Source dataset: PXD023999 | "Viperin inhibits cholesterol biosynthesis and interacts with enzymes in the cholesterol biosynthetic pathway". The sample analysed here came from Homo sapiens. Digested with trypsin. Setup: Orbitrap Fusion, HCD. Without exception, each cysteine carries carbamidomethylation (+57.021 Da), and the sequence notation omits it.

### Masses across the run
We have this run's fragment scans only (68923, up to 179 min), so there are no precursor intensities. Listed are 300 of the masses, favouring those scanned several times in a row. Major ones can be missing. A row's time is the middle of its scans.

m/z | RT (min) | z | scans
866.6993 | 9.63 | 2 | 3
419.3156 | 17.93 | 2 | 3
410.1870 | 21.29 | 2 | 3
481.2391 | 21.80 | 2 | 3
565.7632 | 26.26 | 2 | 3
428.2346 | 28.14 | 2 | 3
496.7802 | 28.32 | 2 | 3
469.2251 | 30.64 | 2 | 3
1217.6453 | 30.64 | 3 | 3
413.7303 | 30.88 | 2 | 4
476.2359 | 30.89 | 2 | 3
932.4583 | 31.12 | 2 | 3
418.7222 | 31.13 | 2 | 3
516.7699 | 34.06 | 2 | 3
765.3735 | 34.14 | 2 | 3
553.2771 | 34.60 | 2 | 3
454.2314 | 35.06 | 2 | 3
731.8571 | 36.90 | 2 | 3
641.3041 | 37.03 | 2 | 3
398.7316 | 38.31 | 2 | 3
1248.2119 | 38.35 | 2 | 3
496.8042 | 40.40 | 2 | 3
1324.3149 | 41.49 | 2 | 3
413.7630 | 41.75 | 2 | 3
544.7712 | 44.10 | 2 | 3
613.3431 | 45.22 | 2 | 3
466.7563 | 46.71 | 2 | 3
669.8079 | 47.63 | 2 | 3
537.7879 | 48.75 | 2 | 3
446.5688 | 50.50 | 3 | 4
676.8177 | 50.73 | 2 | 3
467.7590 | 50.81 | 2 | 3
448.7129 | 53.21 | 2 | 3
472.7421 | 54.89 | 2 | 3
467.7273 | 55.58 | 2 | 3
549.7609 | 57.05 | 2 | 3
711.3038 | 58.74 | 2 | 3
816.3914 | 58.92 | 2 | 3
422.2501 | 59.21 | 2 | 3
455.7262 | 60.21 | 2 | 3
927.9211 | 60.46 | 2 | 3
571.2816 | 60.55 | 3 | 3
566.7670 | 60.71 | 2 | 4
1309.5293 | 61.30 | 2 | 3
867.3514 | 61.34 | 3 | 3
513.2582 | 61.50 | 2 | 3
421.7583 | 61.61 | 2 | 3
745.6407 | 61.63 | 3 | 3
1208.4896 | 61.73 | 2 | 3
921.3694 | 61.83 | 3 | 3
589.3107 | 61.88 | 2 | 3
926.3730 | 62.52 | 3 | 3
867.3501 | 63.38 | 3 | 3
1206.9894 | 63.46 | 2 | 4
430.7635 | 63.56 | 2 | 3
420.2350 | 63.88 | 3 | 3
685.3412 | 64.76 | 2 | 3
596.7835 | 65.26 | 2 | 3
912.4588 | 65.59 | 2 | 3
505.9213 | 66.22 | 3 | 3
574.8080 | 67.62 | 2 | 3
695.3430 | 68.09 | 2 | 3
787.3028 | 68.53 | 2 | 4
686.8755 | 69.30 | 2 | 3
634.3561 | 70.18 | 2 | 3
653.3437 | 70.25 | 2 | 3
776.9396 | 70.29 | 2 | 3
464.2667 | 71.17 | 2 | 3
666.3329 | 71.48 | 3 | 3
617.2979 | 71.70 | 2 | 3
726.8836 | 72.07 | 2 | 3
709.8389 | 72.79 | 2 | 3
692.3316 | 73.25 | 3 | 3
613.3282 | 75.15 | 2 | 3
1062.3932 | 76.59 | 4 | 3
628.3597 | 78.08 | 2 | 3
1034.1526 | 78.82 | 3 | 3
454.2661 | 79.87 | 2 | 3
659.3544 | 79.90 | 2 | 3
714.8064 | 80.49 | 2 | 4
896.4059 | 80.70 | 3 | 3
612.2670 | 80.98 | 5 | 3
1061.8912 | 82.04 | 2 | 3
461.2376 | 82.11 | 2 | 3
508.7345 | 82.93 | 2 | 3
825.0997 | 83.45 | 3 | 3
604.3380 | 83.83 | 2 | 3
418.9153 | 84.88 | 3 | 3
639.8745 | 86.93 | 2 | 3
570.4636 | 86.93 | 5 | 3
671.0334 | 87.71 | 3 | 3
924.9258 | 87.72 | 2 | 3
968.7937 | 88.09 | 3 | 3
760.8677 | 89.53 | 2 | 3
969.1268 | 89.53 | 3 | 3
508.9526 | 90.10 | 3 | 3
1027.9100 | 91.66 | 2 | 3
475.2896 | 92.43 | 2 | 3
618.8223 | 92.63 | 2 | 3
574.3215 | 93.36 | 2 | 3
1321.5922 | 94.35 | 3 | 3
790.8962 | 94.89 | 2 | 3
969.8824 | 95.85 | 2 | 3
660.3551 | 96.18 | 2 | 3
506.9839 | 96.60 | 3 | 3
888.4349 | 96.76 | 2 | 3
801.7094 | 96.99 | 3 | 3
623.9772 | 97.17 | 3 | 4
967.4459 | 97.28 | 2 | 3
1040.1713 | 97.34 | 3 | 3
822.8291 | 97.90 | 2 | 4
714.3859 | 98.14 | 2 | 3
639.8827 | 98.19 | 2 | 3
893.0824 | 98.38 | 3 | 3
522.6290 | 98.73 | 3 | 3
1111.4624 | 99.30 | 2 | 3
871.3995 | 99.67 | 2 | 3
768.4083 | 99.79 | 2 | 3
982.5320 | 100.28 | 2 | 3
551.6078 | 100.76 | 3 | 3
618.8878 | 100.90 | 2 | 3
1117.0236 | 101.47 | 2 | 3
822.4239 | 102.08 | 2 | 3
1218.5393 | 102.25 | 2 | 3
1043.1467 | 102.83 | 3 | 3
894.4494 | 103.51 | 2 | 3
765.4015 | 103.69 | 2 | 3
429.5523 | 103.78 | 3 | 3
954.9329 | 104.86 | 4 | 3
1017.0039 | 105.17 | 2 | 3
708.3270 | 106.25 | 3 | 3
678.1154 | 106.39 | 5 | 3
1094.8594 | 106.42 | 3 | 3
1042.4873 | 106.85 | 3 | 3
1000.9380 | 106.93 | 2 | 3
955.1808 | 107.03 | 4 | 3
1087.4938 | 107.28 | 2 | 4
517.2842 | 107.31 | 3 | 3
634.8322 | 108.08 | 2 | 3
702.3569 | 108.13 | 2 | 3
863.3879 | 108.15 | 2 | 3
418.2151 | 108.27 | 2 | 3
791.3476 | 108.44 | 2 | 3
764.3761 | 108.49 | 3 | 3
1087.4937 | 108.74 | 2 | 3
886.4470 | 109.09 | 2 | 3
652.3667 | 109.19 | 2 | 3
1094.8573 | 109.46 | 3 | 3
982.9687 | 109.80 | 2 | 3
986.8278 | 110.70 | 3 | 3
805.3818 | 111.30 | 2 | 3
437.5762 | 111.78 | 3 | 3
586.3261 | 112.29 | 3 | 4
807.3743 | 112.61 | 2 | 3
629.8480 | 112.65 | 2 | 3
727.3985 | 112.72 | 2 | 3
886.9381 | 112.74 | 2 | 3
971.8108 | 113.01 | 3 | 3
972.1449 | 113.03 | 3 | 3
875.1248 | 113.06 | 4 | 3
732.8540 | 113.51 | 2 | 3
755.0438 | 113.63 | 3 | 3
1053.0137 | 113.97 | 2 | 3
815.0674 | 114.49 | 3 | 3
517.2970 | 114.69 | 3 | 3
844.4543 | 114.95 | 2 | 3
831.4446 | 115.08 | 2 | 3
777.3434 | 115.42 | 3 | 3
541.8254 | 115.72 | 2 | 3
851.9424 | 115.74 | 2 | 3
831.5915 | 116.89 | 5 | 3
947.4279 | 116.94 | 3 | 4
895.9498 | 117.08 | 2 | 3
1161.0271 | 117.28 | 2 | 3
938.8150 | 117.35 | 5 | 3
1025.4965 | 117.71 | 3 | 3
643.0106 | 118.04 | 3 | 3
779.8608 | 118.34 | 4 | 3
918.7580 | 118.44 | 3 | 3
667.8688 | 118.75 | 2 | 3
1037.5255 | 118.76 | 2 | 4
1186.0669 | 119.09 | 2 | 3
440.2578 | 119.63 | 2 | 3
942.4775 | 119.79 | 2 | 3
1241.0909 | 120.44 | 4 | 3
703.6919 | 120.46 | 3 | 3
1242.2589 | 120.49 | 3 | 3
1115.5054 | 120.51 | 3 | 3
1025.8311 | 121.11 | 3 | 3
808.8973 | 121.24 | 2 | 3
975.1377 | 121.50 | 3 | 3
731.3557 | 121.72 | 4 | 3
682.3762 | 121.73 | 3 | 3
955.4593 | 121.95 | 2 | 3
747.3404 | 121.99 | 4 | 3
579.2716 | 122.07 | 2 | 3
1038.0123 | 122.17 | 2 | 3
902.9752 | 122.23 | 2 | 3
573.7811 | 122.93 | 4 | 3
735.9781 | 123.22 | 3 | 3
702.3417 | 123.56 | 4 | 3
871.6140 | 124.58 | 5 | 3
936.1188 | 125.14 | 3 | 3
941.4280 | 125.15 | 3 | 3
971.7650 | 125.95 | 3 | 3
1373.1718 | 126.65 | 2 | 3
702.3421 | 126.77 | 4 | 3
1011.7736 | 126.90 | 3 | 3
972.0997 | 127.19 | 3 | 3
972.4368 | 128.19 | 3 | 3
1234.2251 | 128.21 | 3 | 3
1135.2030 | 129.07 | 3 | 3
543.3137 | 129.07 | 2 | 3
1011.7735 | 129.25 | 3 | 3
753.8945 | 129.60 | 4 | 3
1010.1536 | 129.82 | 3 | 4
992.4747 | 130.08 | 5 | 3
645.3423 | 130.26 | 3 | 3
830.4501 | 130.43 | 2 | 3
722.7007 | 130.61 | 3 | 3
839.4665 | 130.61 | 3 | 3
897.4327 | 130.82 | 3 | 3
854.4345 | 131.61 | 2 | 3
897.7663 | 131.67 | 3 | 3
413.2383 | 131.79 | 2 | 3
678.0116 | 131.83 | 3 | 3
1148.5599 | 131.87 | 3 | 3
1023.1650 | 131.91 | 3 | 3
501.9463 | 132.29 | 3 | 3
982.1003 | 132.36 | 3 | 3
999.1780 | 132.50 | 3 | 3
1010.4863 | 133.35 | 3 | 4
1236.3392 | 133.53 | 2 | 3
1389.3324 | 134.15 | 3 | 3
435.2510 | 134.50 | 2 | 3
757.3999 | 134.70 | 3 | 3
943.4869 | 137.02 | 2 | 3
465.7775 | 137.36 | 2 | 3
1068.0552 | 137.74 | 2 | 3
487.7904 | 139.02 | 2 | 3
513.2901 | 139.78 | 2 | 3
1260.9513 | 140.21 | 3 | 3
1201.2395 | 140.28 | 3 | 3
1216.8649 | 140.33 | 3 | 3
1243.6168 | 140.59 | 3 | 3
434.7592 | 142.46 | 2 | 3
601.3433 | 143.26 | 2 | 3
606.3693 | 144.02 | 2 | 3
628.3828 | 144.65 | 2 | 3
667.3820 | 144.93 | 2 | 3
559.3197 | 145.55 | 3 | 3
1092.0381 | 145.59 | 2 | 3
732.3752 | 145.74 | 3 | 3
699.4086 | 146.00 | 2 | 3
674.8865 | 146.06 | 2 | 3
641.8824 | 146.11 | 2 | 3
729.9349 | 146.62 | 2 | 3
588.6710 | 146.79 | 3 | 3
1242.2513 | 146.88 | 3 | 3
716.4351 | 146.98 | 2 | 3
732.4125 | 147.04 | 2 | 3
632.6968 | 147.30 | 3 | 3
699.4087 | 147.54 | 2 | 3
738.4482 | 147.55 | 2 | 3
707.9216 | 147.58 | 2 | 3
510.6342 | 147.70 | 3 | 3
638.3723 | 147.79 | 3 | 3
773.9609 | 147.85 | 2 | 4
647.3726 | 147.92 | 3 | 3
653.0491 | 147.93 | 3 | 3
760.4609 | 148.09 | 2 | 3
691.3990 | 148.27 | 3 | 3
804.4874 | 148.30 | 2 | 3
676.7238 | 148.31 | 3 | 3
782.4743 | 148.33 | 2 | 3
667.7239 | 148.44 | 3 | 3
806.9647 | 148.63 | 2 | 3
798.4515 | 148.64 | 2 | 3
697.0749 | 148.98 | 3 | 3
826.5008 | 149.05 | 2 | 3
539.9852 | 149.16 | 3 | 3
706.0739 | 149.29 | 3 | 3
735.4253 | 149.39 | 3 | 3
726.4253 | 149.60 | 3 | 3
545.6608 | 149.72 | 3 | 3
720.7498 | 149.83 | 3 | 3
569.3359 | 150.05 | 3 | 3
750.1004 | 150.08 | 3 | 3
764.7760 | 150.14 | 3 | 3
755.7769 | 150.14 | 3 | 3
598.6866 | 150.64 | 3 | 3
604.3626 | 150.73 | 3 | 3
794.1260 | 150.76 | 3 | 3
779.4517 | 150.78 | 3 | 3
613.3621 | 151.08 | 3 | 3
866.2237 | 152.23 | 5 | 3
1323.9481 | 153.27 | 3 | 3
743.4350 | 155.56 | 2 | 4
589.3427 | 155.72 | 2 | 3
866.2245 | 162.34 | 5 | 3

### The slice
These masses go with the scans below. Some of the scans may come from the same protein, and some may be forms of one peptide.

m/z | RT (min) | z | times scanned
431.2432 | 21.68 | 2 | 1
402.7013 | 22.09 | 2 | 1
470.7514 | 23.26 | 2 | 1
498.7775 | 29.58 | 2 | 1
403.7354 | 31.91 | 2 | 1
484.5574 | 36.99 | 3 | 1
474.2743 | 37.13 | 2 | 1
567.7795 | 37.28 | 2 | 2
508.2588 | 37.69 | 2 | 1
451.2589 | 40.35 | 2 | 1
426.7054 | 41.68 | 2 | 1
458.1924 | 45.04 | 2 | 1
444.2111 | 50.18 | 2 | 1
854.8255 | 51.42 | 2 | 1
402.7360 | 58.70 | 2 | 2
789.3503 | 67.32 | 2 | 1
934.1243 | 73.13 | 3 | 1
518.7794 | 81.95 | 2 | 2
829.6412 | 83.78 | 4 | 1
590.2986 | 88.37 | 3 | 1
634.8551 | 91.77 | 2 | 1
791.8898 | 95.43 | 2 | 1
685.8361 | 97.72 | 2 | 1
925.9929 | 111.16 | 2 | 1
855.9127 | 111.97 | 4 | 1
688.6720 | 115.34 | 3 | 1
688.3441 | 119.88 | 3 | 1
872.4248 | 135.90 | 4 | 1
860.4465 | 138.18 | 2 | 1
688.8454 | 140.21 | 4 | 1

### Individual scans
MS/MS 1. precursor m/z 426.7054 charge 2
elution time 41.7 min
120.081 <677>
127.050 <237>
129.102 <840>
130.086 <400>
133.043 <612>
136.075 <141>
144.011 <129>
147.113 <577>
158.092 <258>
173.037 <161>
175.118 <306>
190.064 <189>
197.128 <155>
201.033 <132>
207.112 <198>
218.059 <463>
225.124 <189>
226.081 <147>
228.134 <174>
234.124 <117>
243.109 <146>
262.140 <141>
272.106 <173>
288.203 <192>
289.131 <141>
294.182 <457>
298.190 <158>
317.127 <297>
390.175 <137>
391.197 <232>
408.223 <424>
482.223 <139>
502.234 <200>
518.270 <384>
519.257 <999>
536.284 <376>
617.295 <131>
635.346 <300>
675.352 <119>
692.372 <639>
Annotation: 147.113 [y(1) +K], 294.182 [y(2) +F], 408.223 [y(3) +N], 536.284 [y(4) +Q], 635.346 [y(5) +V], 692.372 [y(6) +G], 218.059 [b(2) +CG], 317.127 [b(3) +V], 129.102 [y(1)-18], 130.086 [y(1)-17], 391.197 [y(3)-17], 518.270 [y(4)-18], 519.257 [y(4)-17], 675.352 [y(6)-17], 133.043 [a(1)], 190.064 [a(2)], 289.131 [a(3)], 228.134 [int(VQ)], 243.109 [int(QN)], 390.175 [int(QNF)], 120.081 [imm. F]
Top candidate: CGVQNFK, probability 0.99

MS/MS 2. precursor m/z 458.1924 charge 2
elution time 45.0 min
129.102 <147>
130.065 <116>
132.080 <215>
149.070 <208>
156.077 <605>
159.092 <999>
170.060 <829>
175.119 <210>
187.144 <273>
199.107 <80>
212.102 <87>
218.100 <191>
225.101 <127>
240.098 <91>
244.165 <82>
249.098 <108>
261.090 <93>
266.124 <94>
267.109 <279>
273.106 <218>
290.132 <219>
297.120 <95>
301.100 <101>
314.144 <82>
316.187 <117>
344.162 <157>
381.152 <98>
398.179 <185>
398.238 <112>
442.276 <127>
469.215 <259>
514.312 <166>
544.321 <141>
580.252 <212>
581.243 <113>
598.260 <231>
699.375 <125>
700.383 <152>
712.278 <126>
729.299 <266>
Annotation: 156.077 [y(1) +H], 398.179 [y(3) +NQ], 469.215 [y(4) +A], 598.260 [y(5) +E], 729.299 [y(6) +M], 266.124 [y(2)-18], 267.109 [y(2)-17], 381.152 [y(3)-17], 580.252 [y(5)-18], 712.278 [y(6)-17], 290.132 [a(2)], 261.090 [int(ME)], 314.144 [int(ANQ)], 159.092 [imm. W]
Top candidate: WMEANQH, probability 0.99

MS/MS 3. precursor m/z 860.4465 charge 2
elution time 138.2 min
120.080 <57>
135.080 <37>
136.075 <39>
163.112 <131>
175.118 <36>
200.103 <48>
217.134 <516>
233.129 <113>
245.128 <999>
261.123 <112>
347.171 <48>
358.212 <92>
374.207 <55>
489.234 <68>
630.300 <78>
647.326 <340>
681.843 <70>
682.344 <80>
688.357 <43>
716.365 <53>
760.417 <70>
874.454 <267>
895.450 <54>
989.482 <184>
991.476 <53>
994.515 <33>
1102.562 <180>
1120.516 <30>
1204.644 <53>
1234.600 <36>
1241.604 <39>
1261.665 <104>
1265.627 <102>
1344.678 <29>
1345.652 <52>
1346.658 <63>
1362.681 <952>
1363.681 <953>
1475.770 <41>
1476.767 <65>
Annotation: 175.118 [y(1) +R], 647.326 [y(5)], 760.417 [y(6) +L], 874.454 [y(7) +N], 989.482 [y(8) +D], 1102.562 [y(9) +L], 1265.627 [y(10) +Y], 1362.681 [y(11) +P], 681.843 [y(11)(2+)], 1475.770 [y(12) +I], 245.128 [b(2) +PF], 358.212 [b(3) +I], 630.300 [y(5)-17], 1344.678 [y(11)-18], 1345.652 [y(11)-17], 217.134 [a(2)], 233.129 [int(PY-28)], 261.123 [int(PY)], 374.207 [int(IPY)], 489.234 [int(PYLD)], 716.365 [int(PYLDNL)], 120.080 [imm. F], 136.075 [imm. Y], 682.344 [y(11)(2+) iso1], 1346.658 [y(11)-17 iso1], 1363.681 [y(11) iso1], 1476.767 [y(12) iso1]
Top candidate: PFIPYLDNLPNFNR, probability 0.99

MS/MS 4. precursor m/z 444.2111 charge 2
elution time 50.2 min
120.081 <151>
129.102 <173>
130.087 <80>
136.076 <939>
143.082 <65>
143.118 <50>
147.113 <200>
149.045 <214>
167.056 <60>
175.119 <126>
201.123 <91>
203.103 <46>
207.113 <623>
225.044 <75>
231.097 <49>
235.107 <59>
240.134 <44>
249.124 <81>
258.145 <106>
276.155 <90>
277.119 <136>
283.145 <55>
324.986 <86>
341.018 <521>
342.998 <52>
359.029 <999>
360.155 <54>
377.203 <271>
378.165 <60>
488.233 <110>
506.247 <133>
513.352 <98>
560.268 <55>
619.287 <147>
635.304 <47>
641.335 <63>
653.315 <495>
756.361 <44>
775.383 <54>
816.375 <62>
Annotation: 147.113 [y(1) +K], 276.155 [y(2) +E], 377.203 [y(3) +T], 506.247 [y(4) +E], 653.315 [y(5) +F], 816.375 [y(6) +Y], 235.107 [b(2) +AY], 129.102 [y(1)-18], 130.087 [y(1)-17], 258.145 [y(2)-18], 488.233 [y(4)-18], 635.304 [y(5)-18], 207.113 [a(2)], 203.103 [int(ET-28)], 231.097 [int(ET)], 249.124 [int(FE-28)], 277.119 [int(FE)], 360.155 [int(FET-18)], 378.165 [int(FET)], 120.081 [imm. F], 136.076 [imm. Y]
Top candidate: AYFETEK, probability 0.99

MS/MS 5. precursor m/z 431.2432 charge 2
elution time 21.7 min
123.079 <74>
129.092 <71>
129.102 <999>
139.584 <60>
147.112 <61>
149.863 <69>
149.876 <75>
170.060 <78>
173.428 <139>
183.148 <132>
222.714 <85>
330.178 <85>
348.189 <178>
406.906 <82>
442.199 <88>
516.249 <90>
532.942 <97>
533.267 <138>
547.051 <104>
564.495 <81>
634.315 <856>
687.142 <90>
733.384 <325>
Annotation: 147.112 [y(1) +K], 348.189 [y(3) +NS], 533.267 [y(5) +GQ], 634.315 [y(6) +T], 733.384 [y(7) +V], 129.102 [y(1)-18], 330.178 [y(3)-18]
Top candidate: KVTGQNSK, probability 0.99

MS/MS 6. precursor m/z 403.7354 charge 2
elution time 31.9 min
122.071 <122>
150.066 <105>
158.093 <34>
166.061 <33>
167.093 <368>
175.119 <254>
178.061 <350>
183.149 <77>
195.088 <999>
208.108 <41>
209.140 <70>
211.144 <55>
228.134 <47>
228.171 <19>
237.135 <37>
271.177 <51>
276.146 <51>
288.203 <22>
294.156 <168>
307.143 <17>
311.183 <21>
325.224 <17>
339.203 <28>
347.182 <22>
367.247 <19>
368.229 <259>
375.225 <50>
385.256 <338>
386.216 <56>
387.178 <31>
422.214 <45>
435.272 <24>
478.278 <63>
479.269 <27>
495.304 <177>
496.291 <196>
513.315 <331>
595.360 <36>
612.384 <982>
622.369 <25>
Annotation: 175.119 [y(1) +R], 288.203 [y(2) +I], 385.256 [y(3) +P], 513.315 [y(4) +Q], 612.384 [y(5) +V], 375.225 [y(6)(2+) +H], 195.088 [b(2) +GH], 294.156 [b(3) +V], 422.214 [b(4) +Q], 158.093 [y(1)-17], 271.177 [y(2)-17], 367.247 [y(3)-18], 368.229 [y(3)-17], 495.304 [y(4)-18], 496.291 [y(4)-17], 595.360 [y(5)-17], 276.146 [b(3)-18], 167.093 [a(2)], 183.149 [int(PI-28)], 209.140 [int(HV-28)], 211.144 [int(PI)], 228.134 [int(VQ)], 237.135 [int(HV)], 339.203 [int(QPI)]
Top candidate: GHVQPIR, probability 0.99

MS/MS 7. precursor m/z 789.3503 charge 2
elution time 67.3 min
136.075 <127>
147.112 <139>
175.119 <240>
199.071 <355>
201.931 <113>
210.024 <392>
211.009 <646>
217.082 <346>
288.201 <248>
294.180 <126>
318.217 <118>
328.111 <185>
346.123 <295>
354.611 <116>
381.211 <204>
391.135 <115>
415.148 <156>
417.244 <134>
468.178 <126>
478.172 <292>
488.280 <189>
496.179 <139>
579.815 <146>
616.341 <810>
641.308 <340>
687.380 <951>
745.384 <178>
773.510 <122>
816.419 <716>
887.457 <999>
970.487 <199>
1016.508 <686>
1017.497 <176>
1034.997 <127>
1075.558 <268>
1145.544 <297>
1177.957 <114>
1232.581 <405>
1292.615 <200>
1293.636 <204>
Annotation: 175.119 [y(1) +R], 288.201 [y(2) +L], 417.244 [y(3) +E], 488.280 [y(4) +A], 616.341 [y(6) +GA], 687.380 [y(7) +A], 816.419 [y(8) +E], 887.457 [y(9) +A], 1016.508 [y(10) +E], 1145.544 [y(11) +E], 1232.581 [y(12) +S], 217.082 [b(2) +ES], 346.123 [b(3) +E], 199.071 [b(2)-18], 328.111 [b(3)-18], 415.148 [b(4)-18]
Top candidate: ESESEEAEAGAAELR, probability 0.99

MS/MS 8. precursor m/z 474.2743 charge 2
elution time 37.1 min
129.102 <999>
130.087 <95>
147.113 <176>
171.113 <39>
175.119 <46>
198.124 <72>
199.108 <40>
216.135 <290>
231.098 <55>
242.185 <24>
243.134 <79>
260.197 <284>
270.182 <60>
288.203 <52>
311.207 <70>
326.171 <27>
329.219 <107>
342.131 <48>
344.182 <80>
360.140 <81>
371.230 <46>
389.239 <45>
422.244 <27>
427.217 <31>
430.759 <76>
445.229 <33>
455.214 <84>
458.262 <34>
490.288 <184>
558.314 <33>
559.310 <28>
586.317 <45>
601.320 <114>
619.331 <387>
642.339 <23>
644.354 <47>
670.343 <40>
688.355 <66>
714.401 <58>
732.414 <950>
Annotation: 147.113 [y(1) +K], 260.197 [y(2) +I], 389.239 [y(3) +E], 490.288 [y(4) +T], 619.331 [y(5) +E], 732.414 [y(6) +I], 430.759 [y(7)(2+) +K], 216.135 [b(2) +SK], 329.219 [b(3) +I], 458.262 [b(4) +E], 559.310 [b(5) +T], 688.355 [b(6) +E], 129.102 [y(1)-18], 130.087 [y(1)-17], 242.185 [y(2)-18], 371.230 [y(3)-18], 601.320 [y(5)-18], 714.401 [y(6)-18], 422.244 [y(7)-17(2+)], 198.124 [b(2)-18], 199.108 [b(2)-17], 311.207 [b(3)-18], 670.343 [b(6)-18], 231.098 [int(ET)], 243.134 [int(IE)], 326.171 [int(IET-18)], 342.131 [int(ETE-18)], 344.182 [int(IET)], 360.140 [int(ETE)]
Top candidate: SKIETEIK, probability 0.99

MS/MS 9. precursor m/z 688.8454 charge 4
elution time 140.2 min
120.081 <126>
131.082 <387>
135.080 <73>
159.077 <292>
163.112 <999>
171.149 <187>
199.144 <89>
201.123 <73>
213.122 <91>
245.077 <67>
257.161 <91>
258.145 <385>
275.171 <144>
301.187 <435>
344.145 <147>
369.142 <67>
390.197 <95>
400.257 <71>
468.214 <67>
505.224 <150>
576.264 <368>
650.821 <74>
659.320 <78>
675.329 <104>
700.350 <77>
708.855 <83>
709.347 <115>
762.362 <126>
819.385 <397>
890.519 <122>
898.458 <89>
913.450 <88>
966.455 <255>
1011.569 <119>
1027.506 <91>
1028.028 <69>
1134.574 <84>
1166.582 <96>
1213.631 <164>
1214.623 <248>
Annotation: 275.171 [y(2) +QK], 390.197 [y(3) +D], 505.224 [y(4) +D], 576.264 [y(5) +A], 675.329 [y(6) +V], 762.362 [y(7) +S], 819.385 [y(8) +G], 966.455 [y(9) +F], 1166.582 [y(11) +SL], 898.458 [y(16)(2+)], 159.077 [b(2) +SA], 258.145 [b(3) +V], 700.350 [b(7)], 257.161 [y(2)-18], 131.082 [a(2)], 171.149 [int(VV-28)], 199.144 [int(VV)], 201.123 [int(SL)], 245.077 [int(ED)], 344.145 [int(VED)], 120.081 [imm. F]
Top candidate: SAVVEDVAWHLLHESLFGSVADDQK, probability 0.99

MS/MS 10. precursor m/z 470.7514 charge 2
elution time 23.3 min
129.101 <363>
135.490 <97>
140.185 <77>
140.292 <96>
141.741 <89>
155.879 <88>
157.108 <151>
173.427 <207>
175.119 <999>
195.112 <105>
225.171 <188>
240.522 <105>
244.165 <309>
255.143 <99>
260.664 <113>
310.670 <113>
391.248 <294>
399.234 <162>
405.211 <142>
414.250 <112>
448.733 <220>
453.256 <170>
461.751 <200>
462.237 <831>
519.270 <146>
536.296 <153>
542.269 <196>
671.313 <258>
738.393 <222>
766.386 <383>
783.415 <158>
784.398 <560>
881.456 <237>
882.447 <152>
Annotation: 175.119 [y(1) +R], 405.211 [y(3) +TE], 542.269 [y(4) +H], 671.313 [y(5) +E], 784.398 [y(6) +L], 399.234 [b(3) +RLE], 536.296 [b(4) +H], 766.386 [b(6) +TE], 157.108 [y(1)-18], 519.270 [b(4)-17], 738.393 [a(6)], 461.751 [precursor-18(2+)], 462.237 [precursor-17(2+)]
Top candidate: RLEHTER, probability 0.99

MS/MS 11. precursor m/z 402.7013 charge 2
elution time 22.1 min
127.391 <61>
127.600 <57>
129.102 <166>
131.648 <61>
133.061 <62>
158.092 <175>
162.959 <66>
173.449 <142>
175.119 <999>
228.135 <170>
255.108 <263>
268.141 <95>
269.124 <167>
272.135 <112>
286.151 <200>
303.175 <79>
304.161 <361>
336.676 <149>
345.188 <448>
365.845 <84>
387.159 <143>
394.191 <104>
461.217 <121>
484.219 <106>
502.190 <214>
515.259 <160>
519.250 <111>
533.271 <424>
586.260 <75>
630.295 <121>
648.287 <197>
Annotation: 175.119 [y(1) +R], 533.271 [y(5)], 648.287 [y(6) +D], 272.135 [b(2) +RD], 387.159 [b(3) +D], 630.295 [b(6) +AAT], 158.092 [y(1)-17], 515.259 [y(5)-18], 255.108 [b(2)-17], 394.191 [precursor-17(2+)]
Top candidate: RDDAATR, probability 0.90

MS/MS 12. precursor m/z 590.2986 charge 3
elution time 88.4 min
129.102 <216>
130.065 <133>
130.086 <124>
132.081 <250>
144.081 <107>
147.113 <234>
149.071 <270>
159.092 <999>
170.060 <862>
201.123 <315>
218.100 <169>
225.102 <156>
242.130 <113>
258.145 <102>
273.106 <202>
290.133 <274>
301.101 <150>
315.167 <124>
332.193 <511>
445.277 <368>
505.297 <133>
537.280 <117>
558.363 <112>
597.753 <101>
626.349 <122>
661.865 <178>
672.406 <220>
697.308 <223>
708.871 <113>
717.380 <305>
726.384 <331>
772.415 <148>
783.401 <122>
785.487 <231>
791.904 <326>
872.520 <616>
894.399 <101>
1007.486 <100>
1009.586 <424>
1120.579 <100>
Annotation: 147.113 [y(1) +K], 332.193 [y(3) +GQ], 445.277 [y(4) +L], 558.363 [y(5) +I], 672.406 [y(6) +N], 785.487 [y(7) +L], 872.520 [y(8) +S], 1009.586 [y(9) +H], 505.297 [y(9)(2+)], 626.349 [y(11)(2+) +NQ], 661.865 [y(12)(2+) +A], 726.384 [y(13)(2+) +E], 791.904 [y(14)(2+) +M], 129.102 [y(1)-18], 130.086 [y(1)-17], 258.145 [y(2)-17], 315.167 [y(3)-17], 717.380 [y(13)-18(2+)], 597.753 [b(10)-17(2+)], 290.133 [a(2)], 201.123 [int(SL)], 159.092 [imm. W]
Top candidate: WMEANQHSLNILGQK, probability 0.99

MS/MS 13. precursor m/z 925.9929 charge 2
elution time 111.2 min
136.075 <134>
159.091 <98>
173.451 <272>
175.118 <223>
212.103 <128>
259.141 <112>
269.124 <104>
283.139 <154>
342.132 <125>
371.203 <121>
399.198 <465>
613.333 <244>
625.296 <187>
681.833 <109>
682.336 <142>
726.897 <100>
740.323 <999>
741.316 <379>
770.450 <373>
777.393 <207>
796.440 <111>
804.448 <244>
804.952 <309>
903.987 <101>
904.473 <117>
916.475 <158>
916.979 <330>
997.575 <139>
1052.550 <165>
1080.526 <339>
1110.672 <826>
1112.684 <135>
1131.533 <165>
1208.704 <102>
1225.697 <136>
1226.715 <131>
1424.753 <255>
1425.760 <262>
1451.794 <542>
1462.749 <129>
Annotation: 175.118 [y(1) +R], 770.450 [y(7)], 997.575 [y(9) +NL], 1110.672 [y(10) +L], 1225.697 [y(11) +D], 1451.794 [y(13) +PE], 804.448 [y(14)(2+) +R], 741.316 [b(6)], 682.336 [b(12)(2+)], 1462.749 [b(13) +V], 259.141 [y(2)-17], 916.979 [precursor-18(2+)], 283.139 [int(PNA)], 342.132 [int(PED)], 804.952 [y(14)(2+) iso1]
Top candidate: [Carbamyl]-AERPEDLNLPNAVITR, probability 0.85; or none of these, probability 0.15

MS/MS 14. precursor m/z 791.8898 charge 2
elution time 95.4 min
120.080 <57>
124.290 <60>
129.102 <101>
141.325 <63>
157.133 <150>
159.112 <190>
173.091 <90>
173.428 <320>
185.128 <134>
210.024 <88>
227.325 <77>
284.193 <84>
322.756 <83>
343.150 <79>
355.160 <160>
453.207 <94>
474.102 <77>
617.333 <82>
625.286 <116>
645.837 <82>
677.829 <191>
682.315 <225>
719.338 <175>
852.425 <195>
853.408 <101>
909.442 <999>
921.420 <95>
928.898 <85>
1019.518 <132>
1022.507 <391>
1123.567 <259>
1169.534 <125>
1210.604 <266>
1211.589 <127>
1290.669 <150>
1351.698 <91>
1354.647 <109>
Annotation: 625.286 [y(5)], 682.315 [y(6) +G], 852.425 [y(8) +GL], 909.442 [y(9) +G], 1022.507 [y(10) +L], 1123.567 [y(11) +T], 1210.604 [y(12) +S], 355.160 [b(4)-18], 173.091 [a(2)], 120.080 [imm. F]
Top candidate: EAATSTLGGLGFSSER, probability 0.90

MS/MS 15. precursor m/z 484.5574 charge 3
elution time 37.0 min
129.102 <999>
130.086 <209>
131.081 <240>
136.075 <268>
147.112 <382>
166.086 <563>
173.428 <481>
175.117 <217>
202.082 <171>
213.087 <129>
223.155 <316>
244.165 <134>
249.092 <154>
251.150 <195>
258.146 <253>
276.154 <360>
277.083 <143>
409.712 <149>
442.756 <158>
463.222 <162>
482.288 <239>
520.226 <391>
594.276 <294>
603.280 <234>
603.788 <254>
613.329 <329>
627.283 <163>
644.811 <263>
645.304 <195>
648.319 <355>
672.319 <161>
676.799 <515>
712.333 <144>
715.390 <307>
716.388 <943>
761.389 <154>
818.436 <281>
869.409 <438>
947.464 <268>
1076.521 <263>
Annotation: 147.112 [y(1) +K], 276.154 [y(2) +E], 520.226 [y(4) +DE], 648.319 [y(5) +K], 818.436 [y(7) +GL], 409.712 [y(7)(2+)], 947.464 [y(8) +E], 1076.521 [y(9) +E], 603.280 [y(10)(2+) +E], 676.799 [y(11)(2+) +M[Oxidation]], 129.102 [y(1)-18], 130.086 [y(1)-17], 258.146 [y(2)-18], 594.276 [y(10)-18(2+)], 463.222 [precursor-64(3+)]
Top candidate: VM[Oxidation]EEEGLKDEEK, probability 0.99

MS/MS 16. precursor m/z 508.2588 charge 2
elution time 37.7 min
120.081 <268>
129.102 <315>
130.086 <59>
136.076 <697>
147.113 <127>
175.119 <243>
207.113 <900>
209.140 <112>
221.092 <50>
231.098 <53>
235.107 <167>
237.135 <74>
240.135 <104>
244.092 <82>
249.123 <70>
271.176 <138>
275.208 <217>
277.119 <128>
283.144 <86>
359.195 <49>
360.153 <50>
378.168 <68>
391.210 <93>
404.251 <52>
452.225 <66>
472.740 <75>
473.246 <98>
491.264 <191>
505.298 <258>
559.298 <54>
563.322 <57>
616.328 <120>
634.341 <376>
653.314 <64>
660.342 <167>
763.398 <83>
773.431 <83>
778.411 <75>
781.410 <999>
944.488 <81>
Against scan 4, this peptide measures about 128.10 Da heavier. Recurring here: that scan's b(2) and y(1). Moved by the same mass: scan 4's y(2) to 404.251 (y(3) here), y(3) to 505.298 (y(4) here), y(4) to 634.341 (y(5) here), y(5) to 781.410 (y(6) here).
Annotation: 147.113 [y(1) +K], 275.208 [y(2) +K], 404.251 [y(3) +E], 505.298 [y(4) +T], 634.341 [y(5) +E], 781.410 [y(6) +F], 391.210 [y(6)(2+)], 472.740 [y(7)(2+) +Y], 235.107 [b(2) +AY], 129.102 [y(1)-18], 130.086 [y(1)-17], 616.328 [y(5)-18], 763.398 [y(6)-18], 207.113 [a(2)], 231.098 [int(ET)], 249.123 [int(FE-28)], 277.119 [int(FE)], 359.195 [int(TEK)], 360.153 [int(FET-18)], 378.168 [int(FET)], 120.081 [imm. F], 136.076 [imm. Y]
Top candidate: AYFETEKK, probability 0.99

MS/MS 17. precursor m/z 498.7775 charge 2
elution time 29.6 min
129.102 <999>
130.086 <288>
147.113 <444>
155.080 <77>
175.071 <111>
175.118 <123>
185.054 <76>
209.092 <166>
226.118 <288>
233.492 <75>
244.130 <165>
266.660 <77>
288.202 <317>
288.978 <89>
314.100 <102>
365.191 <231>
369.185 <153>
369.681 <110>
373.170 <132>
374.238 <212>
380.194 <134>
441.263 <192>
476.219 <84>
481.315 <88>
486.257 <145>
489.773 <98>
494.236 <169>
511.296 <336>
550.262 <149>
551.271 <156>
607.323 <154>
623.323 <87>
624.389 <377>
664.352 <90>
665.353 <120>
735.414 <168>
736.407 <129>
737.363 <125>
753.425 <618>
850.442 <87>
Annotation: 147.113 [y(1) +K], 374.238 [y(3) +NI], 511.296 [y(4) +H], 624.389 [y(5) +L], 753.425 [y(6) +E], 441.263 [y(7)(2+) +K], 244.130 [b(2) +DK], 373.170 [b(3) +E], 486.257 [b(4) +L], 623.323 [b(5) +H], 737.363 [b(6) +N], 369.185 [b(6)(2+)], 850.442 [b(7) +I], 129.102 [y(1)-18], 130.086 [y(1)-17], 735.414 [y(6)-18], 736.407 [y(6)-17], 226.118 [b(2)-18], 489.773 [precursor-18(2+)], 365.191 [int(LHN)], 380.194 [int(ELH)], 494.236 [int(ELHN)]
Top candidate: DKELHNIK, probability 0.99

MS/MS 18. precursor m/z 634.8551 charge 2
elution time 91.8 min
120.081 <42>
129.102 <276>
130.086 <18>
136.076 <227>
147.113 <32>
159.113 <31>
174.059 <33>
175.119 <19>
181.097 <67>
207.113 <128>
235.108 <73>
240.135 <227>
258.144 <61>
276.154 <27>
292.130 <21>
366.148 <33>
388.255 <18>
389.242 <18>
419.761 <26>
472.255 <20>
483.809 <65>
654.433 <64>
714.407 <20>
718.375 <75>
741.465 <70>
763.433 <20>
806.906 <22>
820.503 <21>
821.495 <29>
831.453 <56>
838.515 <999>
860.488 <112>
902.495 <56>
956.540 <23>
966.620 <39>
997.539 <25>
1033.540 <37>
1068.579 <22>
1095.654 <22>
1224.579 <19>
Annotation: 147.113 [y(1) +K], 276.154 [y(2) +E], 389.242 [y(3) +I], 763.433 [y(6) +NLF], 860.488 [y(7) +P], 997.539 [y(8) +H], 1068.579 [y(9) +A], 129.102 [y(1)-18], 130.086 [y(1)-17], 258.144 [y(2)-18], 120.081 [imm. F]
Top candidate: SLAHPNLFIEK, probability 0.90

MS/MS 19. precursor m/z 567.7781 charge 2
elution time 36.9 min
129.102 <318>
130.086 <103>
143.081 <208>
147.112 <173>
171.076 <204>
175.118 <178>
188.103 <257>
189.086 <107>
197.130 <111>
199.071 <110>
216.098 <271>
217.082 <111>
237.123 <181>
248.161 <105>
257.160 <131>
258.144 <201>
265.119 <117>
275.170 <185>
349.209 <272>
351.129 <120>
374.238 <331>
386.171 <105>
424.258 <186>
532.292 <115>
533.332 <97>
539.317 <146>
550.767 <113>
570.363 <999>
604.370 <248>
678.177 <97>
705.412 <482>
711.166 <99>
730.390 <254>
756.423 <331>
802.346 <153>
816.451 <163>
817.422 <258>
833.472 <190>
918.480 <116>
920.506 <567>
Annotation: 147.112 [y(1) +K], 275.170 [y(2) +Q], 374.238 [y(3) +V], 570.363 [y(5) +PV], 730.390 [y(6) +C], 817.422 [y(7) +S], 918.480 [y(8) +T], 217.082 [b(2) +ES], 129.102 [y(1)-18], 130.086 [y(1)-17], 257.160 [y(2)-18], 258.144 [y(2)-17], 199.071 [b(2)-18], 189.086 [a(2)]
Top candidate: ESTSCPVVQK, probability 0.99
Probably co-isolated: NTSQTAAITTK/2 at m/z 568.30, with 216.098 [b(2)], 248.161 [y(2)], 349.209 [y(3)], 533.332 [y(5)], 604.370 [y(6)], 705.412 [y(7)], 833.472 [y(8)], 920.506 [y(9)]

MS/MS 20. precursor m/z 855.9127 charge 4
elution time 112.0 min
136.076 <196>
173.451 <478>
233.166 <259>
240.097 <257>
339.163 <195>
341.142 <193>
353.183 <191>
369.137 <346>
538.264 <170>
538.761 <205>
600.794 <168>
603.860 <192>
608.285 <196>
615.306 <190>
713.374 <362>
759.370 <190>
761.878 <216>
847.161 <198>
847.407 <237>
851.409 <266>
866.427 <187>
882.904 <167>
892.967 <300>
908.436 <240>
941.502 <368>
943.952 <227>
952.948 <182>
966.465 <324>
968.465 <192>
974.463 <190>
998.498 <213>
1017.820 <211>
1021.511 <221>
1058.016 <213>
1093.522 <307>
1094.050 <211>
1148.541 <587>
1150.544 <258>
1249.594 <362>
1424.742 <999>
Annotation: 608.285 [y(5)], 1148.541 [y(10)], 1249.594 [y(11) +T], 1058.016 [y(19)(2+)], 1093.522 [y(20)(2+) +A], 974.463 [y(26)(3+)], 339.163 [y(6)-18(2+)], 240.097 [b(2)-17], 353.183 [b(3)-17], 966.465 [b(8)-18], 759.370 [b(13)-17(2+)], 908.436 [b(16)-18(2+)], 851.409 [precursor-17(4+)], 341.142 [int(PQD)]
Top candidate: QQIEELENHLATQANNSHITPQDLSMAMQK with an M+1 precursor, probability 0.45; or QQIEELENHLATQANN[Deamidated]SHITPQDLSMAMQK, probability 0.10; or none of these, probability 0.45

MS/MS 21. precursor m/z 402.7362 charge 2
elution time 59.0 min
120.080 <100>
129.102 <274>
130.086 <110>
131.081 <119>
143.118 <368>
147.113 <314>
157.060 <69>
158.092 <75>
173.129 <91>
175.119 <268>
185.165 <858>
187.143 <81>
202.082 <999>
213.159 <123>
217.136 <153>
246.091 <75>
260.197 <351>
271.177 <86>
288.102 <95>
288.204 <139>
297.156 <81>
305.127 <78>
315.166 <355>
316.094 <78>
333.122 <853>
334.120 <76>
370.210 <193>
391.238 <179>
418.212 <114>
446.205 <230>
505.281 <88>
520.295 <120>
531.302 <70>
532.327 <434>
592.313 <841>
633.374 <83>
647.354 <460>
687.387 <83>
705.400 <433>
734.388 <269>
Annotation: 147.113 [y(1) +K], 260.197 [y(2) +I], 391.238 [y(3) +M], 505.281 [y(4) +N], 592.313 [y(5) +S], 705.400 [y(6) +L], 213.159 [b(2) +VL], 129.102 [y(1)-18], 130.086 [y(1)-17], 687.387 [y(6)-18], 185.165 [a(2)], 297.156 [int(LSN-18)], 315.166 [int(LSN)], 333.122 [int(SNM)], 446.205 [int(LSNM)]
Top candidate: VLSNMIK, probability 0.99

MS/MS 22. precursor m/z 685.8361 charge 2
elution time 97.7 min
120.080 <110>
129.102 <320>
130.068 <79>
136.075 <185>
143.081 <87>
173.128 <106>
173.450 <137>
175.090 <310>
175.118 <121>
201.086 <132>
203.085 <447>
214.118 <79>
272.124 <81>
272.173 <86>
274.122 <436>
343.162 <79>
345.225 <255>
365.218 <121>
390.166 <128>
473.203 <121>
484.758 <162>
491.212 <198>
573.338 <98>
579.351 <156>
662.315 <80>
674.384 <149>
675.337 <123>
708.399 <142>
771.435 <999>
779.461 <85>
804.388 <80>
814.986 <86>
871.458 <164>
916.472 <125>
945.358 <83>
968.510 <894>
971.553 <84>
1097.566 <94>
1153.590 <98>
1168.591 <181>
Annotation: 365.218 [y(3) +AFK], 579.351 [y(5) +TI], 708.399 [y(6) +E], 871.458 [y(7) +Y], 968.510 [y(8) +P], 484.758 [y(8)(2+)], 1168.591 [y(10) +AE], 203.085 [b(2) +MA], 274.122 [b(3) +A], 129.102 [y(1)-18], 175.090 [a(2)], 143.081 [int(AA)], 201.086 [int(AE)], 272.124 [int(AAE)], 390.166 [int(EPY)], 491.212 [int(PYET)], 675.337 [int(PYETIA)], 120.080 [imm. F], 136.075 [imm. Y]
Top candidate: MAAEPYETIAFK, probability 0.99

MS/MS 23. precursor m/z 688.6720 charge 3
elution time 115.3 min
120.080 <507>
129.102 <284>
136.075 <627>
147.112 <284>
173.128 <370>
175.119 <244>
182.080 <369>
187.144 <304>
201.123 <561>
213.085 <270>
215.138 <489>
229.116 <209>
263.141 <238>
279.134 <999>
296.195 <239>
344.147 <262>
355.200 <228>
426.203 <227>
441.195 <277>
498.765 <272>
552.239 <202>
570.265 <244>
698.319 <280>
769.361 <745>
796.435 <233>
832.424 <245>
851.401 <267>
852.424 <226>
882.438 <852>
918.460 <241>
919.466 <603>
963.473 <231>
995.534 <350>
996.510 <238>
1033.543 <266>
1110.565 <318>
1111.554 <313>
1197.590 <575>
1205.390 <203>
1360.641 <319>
Annotation: 175.119 [y(1) +R], 570.265 [y(4) +HEE], 698.319 [y(5) +Q], 769.361 [y(6) +A], 882.438 [y(7) +I], 995.534 [y(8) +L], 1110.565 [y(9) +N[Deamidated]], 1197.590 [y(10) +S], 1360.641 [y(11) +Y], 201.123 [b(2) +VT], 296.195 [b(3)-18], 173.128 [a(2)], 187.144 [int(TL-28)], 215.138 [int(TL)], 120.080 [imm. F], 136.075 [imm. Y]
Top candidate: VTLENFYSN[Deamidated]LIAQHEER, probability 0.90

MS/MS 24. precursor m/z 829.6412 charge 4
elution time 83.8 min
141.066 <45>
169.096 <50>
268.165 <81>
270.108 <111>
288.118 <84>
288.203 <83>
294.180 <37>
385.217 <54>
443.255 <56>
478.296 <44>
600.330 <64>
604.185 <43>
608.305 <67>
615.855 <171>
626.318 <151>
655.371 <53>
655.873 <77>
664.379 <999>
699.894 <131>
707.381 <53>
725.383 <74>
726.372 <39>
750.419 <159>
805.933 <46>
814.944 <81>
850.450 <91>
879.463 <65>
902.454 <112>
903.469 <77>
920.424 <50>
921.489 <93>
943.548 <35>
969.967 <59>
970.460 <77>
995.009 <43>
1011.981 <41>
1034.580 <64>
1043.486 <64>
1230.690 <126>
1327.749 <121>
Annotation: 385.217 [y(3) +HTK], 850.450 [y(7)], 921.489 [y(8) +A], 1034.580 [y(9) +I], 1230.690 [y(11) +PV], 615.855 [y(11)(2+)], 1327.749 [y(12) +P], 664.379 [y(12)(2+)], 443.255 [y(12)(3+)], 699.894 [y(13)(2+) +A], 750.419 [y(14)(2+) +T], 814.944 [y(15)(2+) +E], 879.463 [y(16)(2+) +E], 288.118 [b(3) +GTE], 626.318 [b(7)], 725.383 [b(8) +V], 903.469 [y(8)-18], 655.371 [y(12)-18(2+)], 655.873 [y(12)-17(2+)], 805.933 [y(15)-18(2+)], 1043.486 [y(19)-17(2+)], 141.066 [b(2)-18], 270.108 [b(3)-18], 608.305 [b(7)-18], 707.381 [b(8)-18], 169.096 [int(AP)], 268.165 [int(PAV)], 294.180 [int(PPV)]
Top candidate: GTEAPAVVTEEEDDDEETAPPVIAPRPDHTK, probability 0.90

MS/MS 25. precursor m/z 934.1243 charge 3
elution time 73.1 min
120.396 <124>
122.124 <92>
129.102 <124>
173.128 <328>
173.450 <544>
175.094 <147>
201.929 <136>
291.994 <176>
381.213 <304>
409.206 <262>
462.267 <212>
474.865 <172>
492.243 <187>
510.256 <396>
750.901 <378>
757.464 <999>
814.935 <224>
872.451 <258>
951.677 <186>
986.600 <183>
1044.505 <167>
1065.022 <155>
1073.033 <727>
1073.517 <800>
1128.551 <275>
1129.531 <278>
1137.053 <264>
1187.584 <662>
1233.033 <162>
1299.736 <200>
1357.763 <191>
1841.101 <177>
Annotation: 462.267 [y(4)], 757.464 [y(7) +PVV], 986.600 [y(9) +TK], 1299.736 [y(12) +PSE], 750.901 [y(15)(2+) +GSG], 814.935 [y(16)(2+) +Q], 872.451 [y(17)(2+) +D], 1044.505 [y(20)(2+) +NTE], 1073.033 [y(21)(2+) +G], 1137.053 [y(22)(2+) +Q], 1187.584 [y(23)(2+) +T], 1128.551 [y(22)-17(2+)], 409.206 [b(4)-18], 510.256 [b(5)-18]
Top candidate: EPSITQGNTEDQGSGPSETKPVVSISR, probability 0.90

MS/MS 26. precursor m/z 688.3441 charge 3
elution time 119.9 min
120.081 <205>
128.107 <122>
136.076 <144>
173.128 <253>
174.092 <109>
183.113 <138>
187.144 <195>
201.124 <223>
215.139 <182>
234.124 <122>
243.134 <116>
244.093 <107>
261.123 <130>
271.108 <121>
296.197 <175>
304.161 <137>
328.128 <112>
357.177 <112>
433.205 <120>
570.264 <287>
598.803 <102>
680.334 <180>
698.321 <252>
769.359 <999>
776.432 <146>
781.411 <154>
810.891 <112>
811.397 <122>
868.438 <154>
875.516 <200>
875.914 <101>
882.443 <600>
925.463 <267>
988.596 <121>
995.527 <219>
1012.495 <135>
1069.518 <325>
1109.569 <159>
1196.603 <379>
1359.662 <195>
Against scan 23, the neutral mass is about 0.98 Da lighter. Shared peaks include that scan's b(2), y(4), y(5), y(6), y(7) and y(8). Moved by the same mass: that scan's y(9) to 1109.569, y(10) to 1196.603, y(11) to 1359.662.
Annotation: 304.161 [y(2) +ER], 433.205 [y(3) +E], 570.264 [y(4) +H], 698.321 [y(5) +Q], 769.359 [y(6) +A], 882.443 [y(7) +I], 995.527 [y(8) +L], 1109.569 [y(9) +N], 1196.603 [y(10) +S], 598.803 [y(10)(2+)], 1359.662 [y(11) +Y], 680.334 [y(11)(2+)], 810.891 [y(13)(2+) +NF], 201.124 [b(2) +VT], 183.113 [b(2)-18], 296.197 [b(3)-18], 173.128 [a(2)], 187.144 [int(TL-28)], 215.139 [int(TL)], 243.134 [int(LE)], 244.093 [int(EN)], 357.177 [int(LEN)], 120.081 [imm. F], 136.076 [imm. Y], 811.397 [y(13)(2+) iso1]
Top candidate: VTLENFYSNLIAQHEER, probability 0.99

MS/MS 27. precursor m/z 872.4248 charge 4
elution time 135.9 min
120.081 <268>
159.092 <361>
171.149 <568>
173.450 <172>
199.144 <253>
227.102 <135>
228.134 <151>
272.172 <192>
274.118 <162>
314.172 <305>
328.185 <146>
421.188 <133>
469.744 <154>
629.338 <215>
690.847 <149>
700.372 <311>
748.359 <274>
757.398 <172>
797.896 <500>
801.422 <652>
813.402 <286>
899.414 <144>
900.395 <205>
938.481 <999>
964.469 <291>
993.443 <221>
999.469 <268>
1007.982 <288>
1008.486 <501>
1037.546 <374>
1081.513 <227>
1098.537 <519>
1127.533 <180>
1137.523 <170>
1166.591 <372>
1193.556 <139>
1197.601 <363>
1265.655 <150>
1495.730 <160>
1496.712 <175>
Annotation: 272.172 [y(2) +PR], 629.338 [y(5) +QTQ], 700.372 [y(6) +A], 801.422 [y(7) +T], 938.481 [y(8) +H], 469.744 [y(8)(2+)], 1037.546 [y(9) +V], 1166.591 [y(10) +E], 1265.655 [y(11) +V], 690.847 [y(12)(2+) +D], 1495.730 [y(13) +D], 748.359 [y(13)(2+)], 797.896 [y(14)(2+) +V], 964.469 [y(16)(2+) +WF], 1007.982 [y(17)(2+) +S], 1081.513 [y(18)(2+) +F], 199.144 [b(2) +VV], 314.172 [b(3) +D], 1098.537 [b(10)], 1197.601 [b(11) +V], 999.469 [y(17)-17(2+)], 171.149 [a(2)], 227.102 [int(PE)], 228.134 [int(VQ)], 274.118 [int(SW)], 328.185 [int(VDI)], 421.188 [int(FSW)], 120.081 [imm. F], 159.092 [imm. W], 1008.486 [y(17)(2+) iso1]
Top candidate: VVDISKDDPEVQFSWFVDDVEVHTAQTQPR, probability 0.99

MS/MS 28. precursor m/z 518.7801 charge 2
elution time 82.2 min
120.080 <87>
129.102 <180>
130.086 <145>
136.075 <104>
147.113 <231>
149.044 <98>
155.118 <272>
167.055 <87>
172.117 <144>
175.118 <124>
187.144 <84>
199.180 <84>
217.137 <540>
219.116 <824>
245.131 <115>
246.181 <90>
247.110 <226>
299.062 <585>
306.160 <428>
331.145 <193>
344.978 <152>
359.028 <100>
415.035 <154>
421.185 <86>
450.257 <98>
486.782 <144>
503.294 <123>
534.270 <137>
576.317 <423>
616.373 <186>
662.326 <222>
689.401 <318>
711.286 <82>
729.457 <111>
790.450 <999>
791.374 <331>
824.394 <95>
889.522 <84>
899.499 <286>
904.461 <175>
Annotation: 147.113 [y(1) +K], 246.181 [y(2) +V], 576.317 [y(5) +GCL], 689.401 [y(6) +L], 790.450 [y(7) +T], 889.522 [y(8) +V], 247.110 [b(2) +M[Oxidation]V], 791.374 [b(7)], 129.102 [y(1)-18], 130.086 [y(1)-17], 219.116 [a(2)], 486.782 [precursor-64(2+)], 331.145 [int(LGC)]
Top candidate: M[Oxidation]VTLGCLVK, probability 0.99

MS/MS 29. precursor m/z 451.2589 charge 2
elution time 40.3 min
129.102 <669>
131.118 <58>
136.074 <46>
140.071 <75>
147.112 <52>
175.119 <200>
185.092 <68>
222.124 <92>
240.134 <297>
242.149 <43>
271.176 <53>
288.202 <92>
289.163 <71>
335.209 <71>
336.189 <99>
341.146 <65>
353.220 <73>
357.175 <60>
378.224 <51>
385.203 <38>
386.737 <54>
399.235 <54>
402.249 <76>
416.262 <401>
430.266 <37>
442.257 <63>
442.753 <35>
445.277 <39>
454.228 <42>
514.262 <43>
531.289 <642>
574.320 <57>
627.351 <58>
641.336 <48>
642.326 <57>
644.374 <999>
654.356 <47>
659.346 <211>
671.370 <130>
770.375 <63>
Annotation: 175.119 [y(1) +R], 288.202 [y(2) +L], 416.262 [y(3) +Q], 531.289 [y(4) +D], 644.374 [y(5) +L], 386.737 [y(6)(2+) +K], 271.176 [y(2)-17], 399.235 [y(3)-17], 514.262 [y(4)-17], 627.351 [y(5)-17], 378.224 [y(6)-17(2+)], 240.134 [b(2)-18], 353.220 [b(3)-18], 442.257 [precursor-18(2+)], 242.149 [int(QL)], 357.175 [int(LDQ)]
Top candidate: EKLDQLR, probability 0.90

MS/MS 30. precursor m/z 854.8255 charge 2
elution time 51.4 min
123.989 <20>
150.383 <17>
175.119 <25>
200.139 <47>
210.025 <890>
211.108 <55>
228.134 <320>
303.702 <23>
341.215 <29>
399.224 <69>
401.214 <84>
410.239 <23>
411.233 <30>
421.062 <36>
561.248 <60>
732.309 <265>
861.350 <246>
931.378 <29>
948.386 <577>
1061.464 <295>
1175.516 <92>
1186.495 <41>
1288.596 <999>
Annotation: -
Top candidate: no reliable match

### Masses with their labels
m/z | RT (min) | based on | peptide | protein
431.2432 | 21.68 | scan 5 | KVTGQNSK | DDX52
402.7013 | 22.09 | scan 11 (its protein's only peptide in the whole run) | RDDAATR | CHD6 (rests on one peptide)
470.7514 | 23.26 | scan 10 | RLEHTER | RAVER1 (or a close relative)
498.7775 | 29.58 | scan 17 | DKELHNIK | RSRC1
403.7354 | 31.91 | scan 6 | GHVQPIR | RPS26 (or a close relative)
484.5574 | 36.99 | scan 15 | VM[Oxidation]EEEGLKDEEK | STK38
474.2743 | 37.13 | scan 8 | SKIETEIK | CACYBP
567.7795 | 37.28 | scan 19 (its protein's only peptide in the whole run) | ESTSCPVVQK | NOL11 (rests on one peptide)
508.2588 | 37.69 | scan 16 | AYFETEKK | GSPT1
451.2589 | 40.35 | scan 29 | EKLDQLR | TCP1 (or a close relative)
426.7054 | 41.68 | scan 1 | CGVQNFK | RBM10
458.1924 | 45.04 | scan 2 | WMEANQH | RBM10
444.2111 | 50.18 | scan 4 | AYFETEK | GSPT1
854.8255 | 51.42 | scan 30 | unassigned | -
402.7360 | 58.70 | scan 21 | VLSNMIK | NSA2
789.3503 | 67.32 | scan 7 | ESESEEAEAGAAELR | ZNF579
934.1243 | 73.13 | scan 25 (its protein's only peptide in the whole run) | EPSITQGNTEDQGSGPSETKPVVSISR | COG2 (rests on one peptide)
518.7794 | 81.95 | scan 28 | M[Oxidation]VTLGCLVK | -
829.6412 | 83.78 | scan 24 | GTEAPAVVTEEEDDDEETAPPVIAPRPDHTK | PAK2
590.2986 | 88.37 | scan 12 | WMEANQHSLNILGQK | RBM10
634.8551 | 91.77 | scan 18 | SLAHPNLFIEK | RSRC1
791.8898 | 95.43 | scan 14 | EAATSTLGGLGFSSER | BCOR
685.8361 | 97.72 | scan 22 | MAAEPYETIAFK | SF3A2
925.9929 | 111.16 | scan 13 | [Carbamyl]-AERPEDLNLPNAVITR | POLE3
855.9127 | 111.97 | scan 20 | QQIEELENHLATQANNSHITPQDLSMAMQK with an M+1 precursor (only a guess) | NUP58, if the peptide is right
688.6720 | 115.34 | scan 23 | VTLENFYSN[Deamidated]LIAQHEER | STK38
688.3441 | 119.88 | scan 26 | VTLENFYSNLIAQHEER | STK38
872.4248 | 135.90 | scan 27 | VVDISKDDPEVQFSWFVDDVEVHTAQTQPR | -
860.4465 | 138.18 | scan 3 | PFIPYLDNLPNFNR | GSPT1 (or a close relative)
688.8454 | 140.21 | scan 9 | SAVVEDVAWHLLHESLFGSVADDQK | RBBP7

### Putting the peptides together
- Scans 1, 2 and 12: 3 peptides of RNA-binding protein 10 (RBM10, P98175). These scans cover residues 187-201 and 222-228 of its 930 residues.
- Scans 3, 4 and 16: 3 peptides of Eukaryotic peptide chain release factor GTP-binding subunit ERF3A (GSPT1, P15170). These scans cover residues 145-152 and 283-296 of its 499 residues. 1 of the peptides could also come from a close relative.
- Scans 15, 23 and 26: 2 peptides of Serine/threonine-protein kinase 38 (STK38, Q15208). These scans cover residues 25-41 and 51-62 of its 465 residues.
- Scans 17 and 18: 2 peptides of Serine/Arginine-related protein 53 (RSRC1, Q96IZ7). These scans cover residues 156-163 and 299-309 of its 334 residues.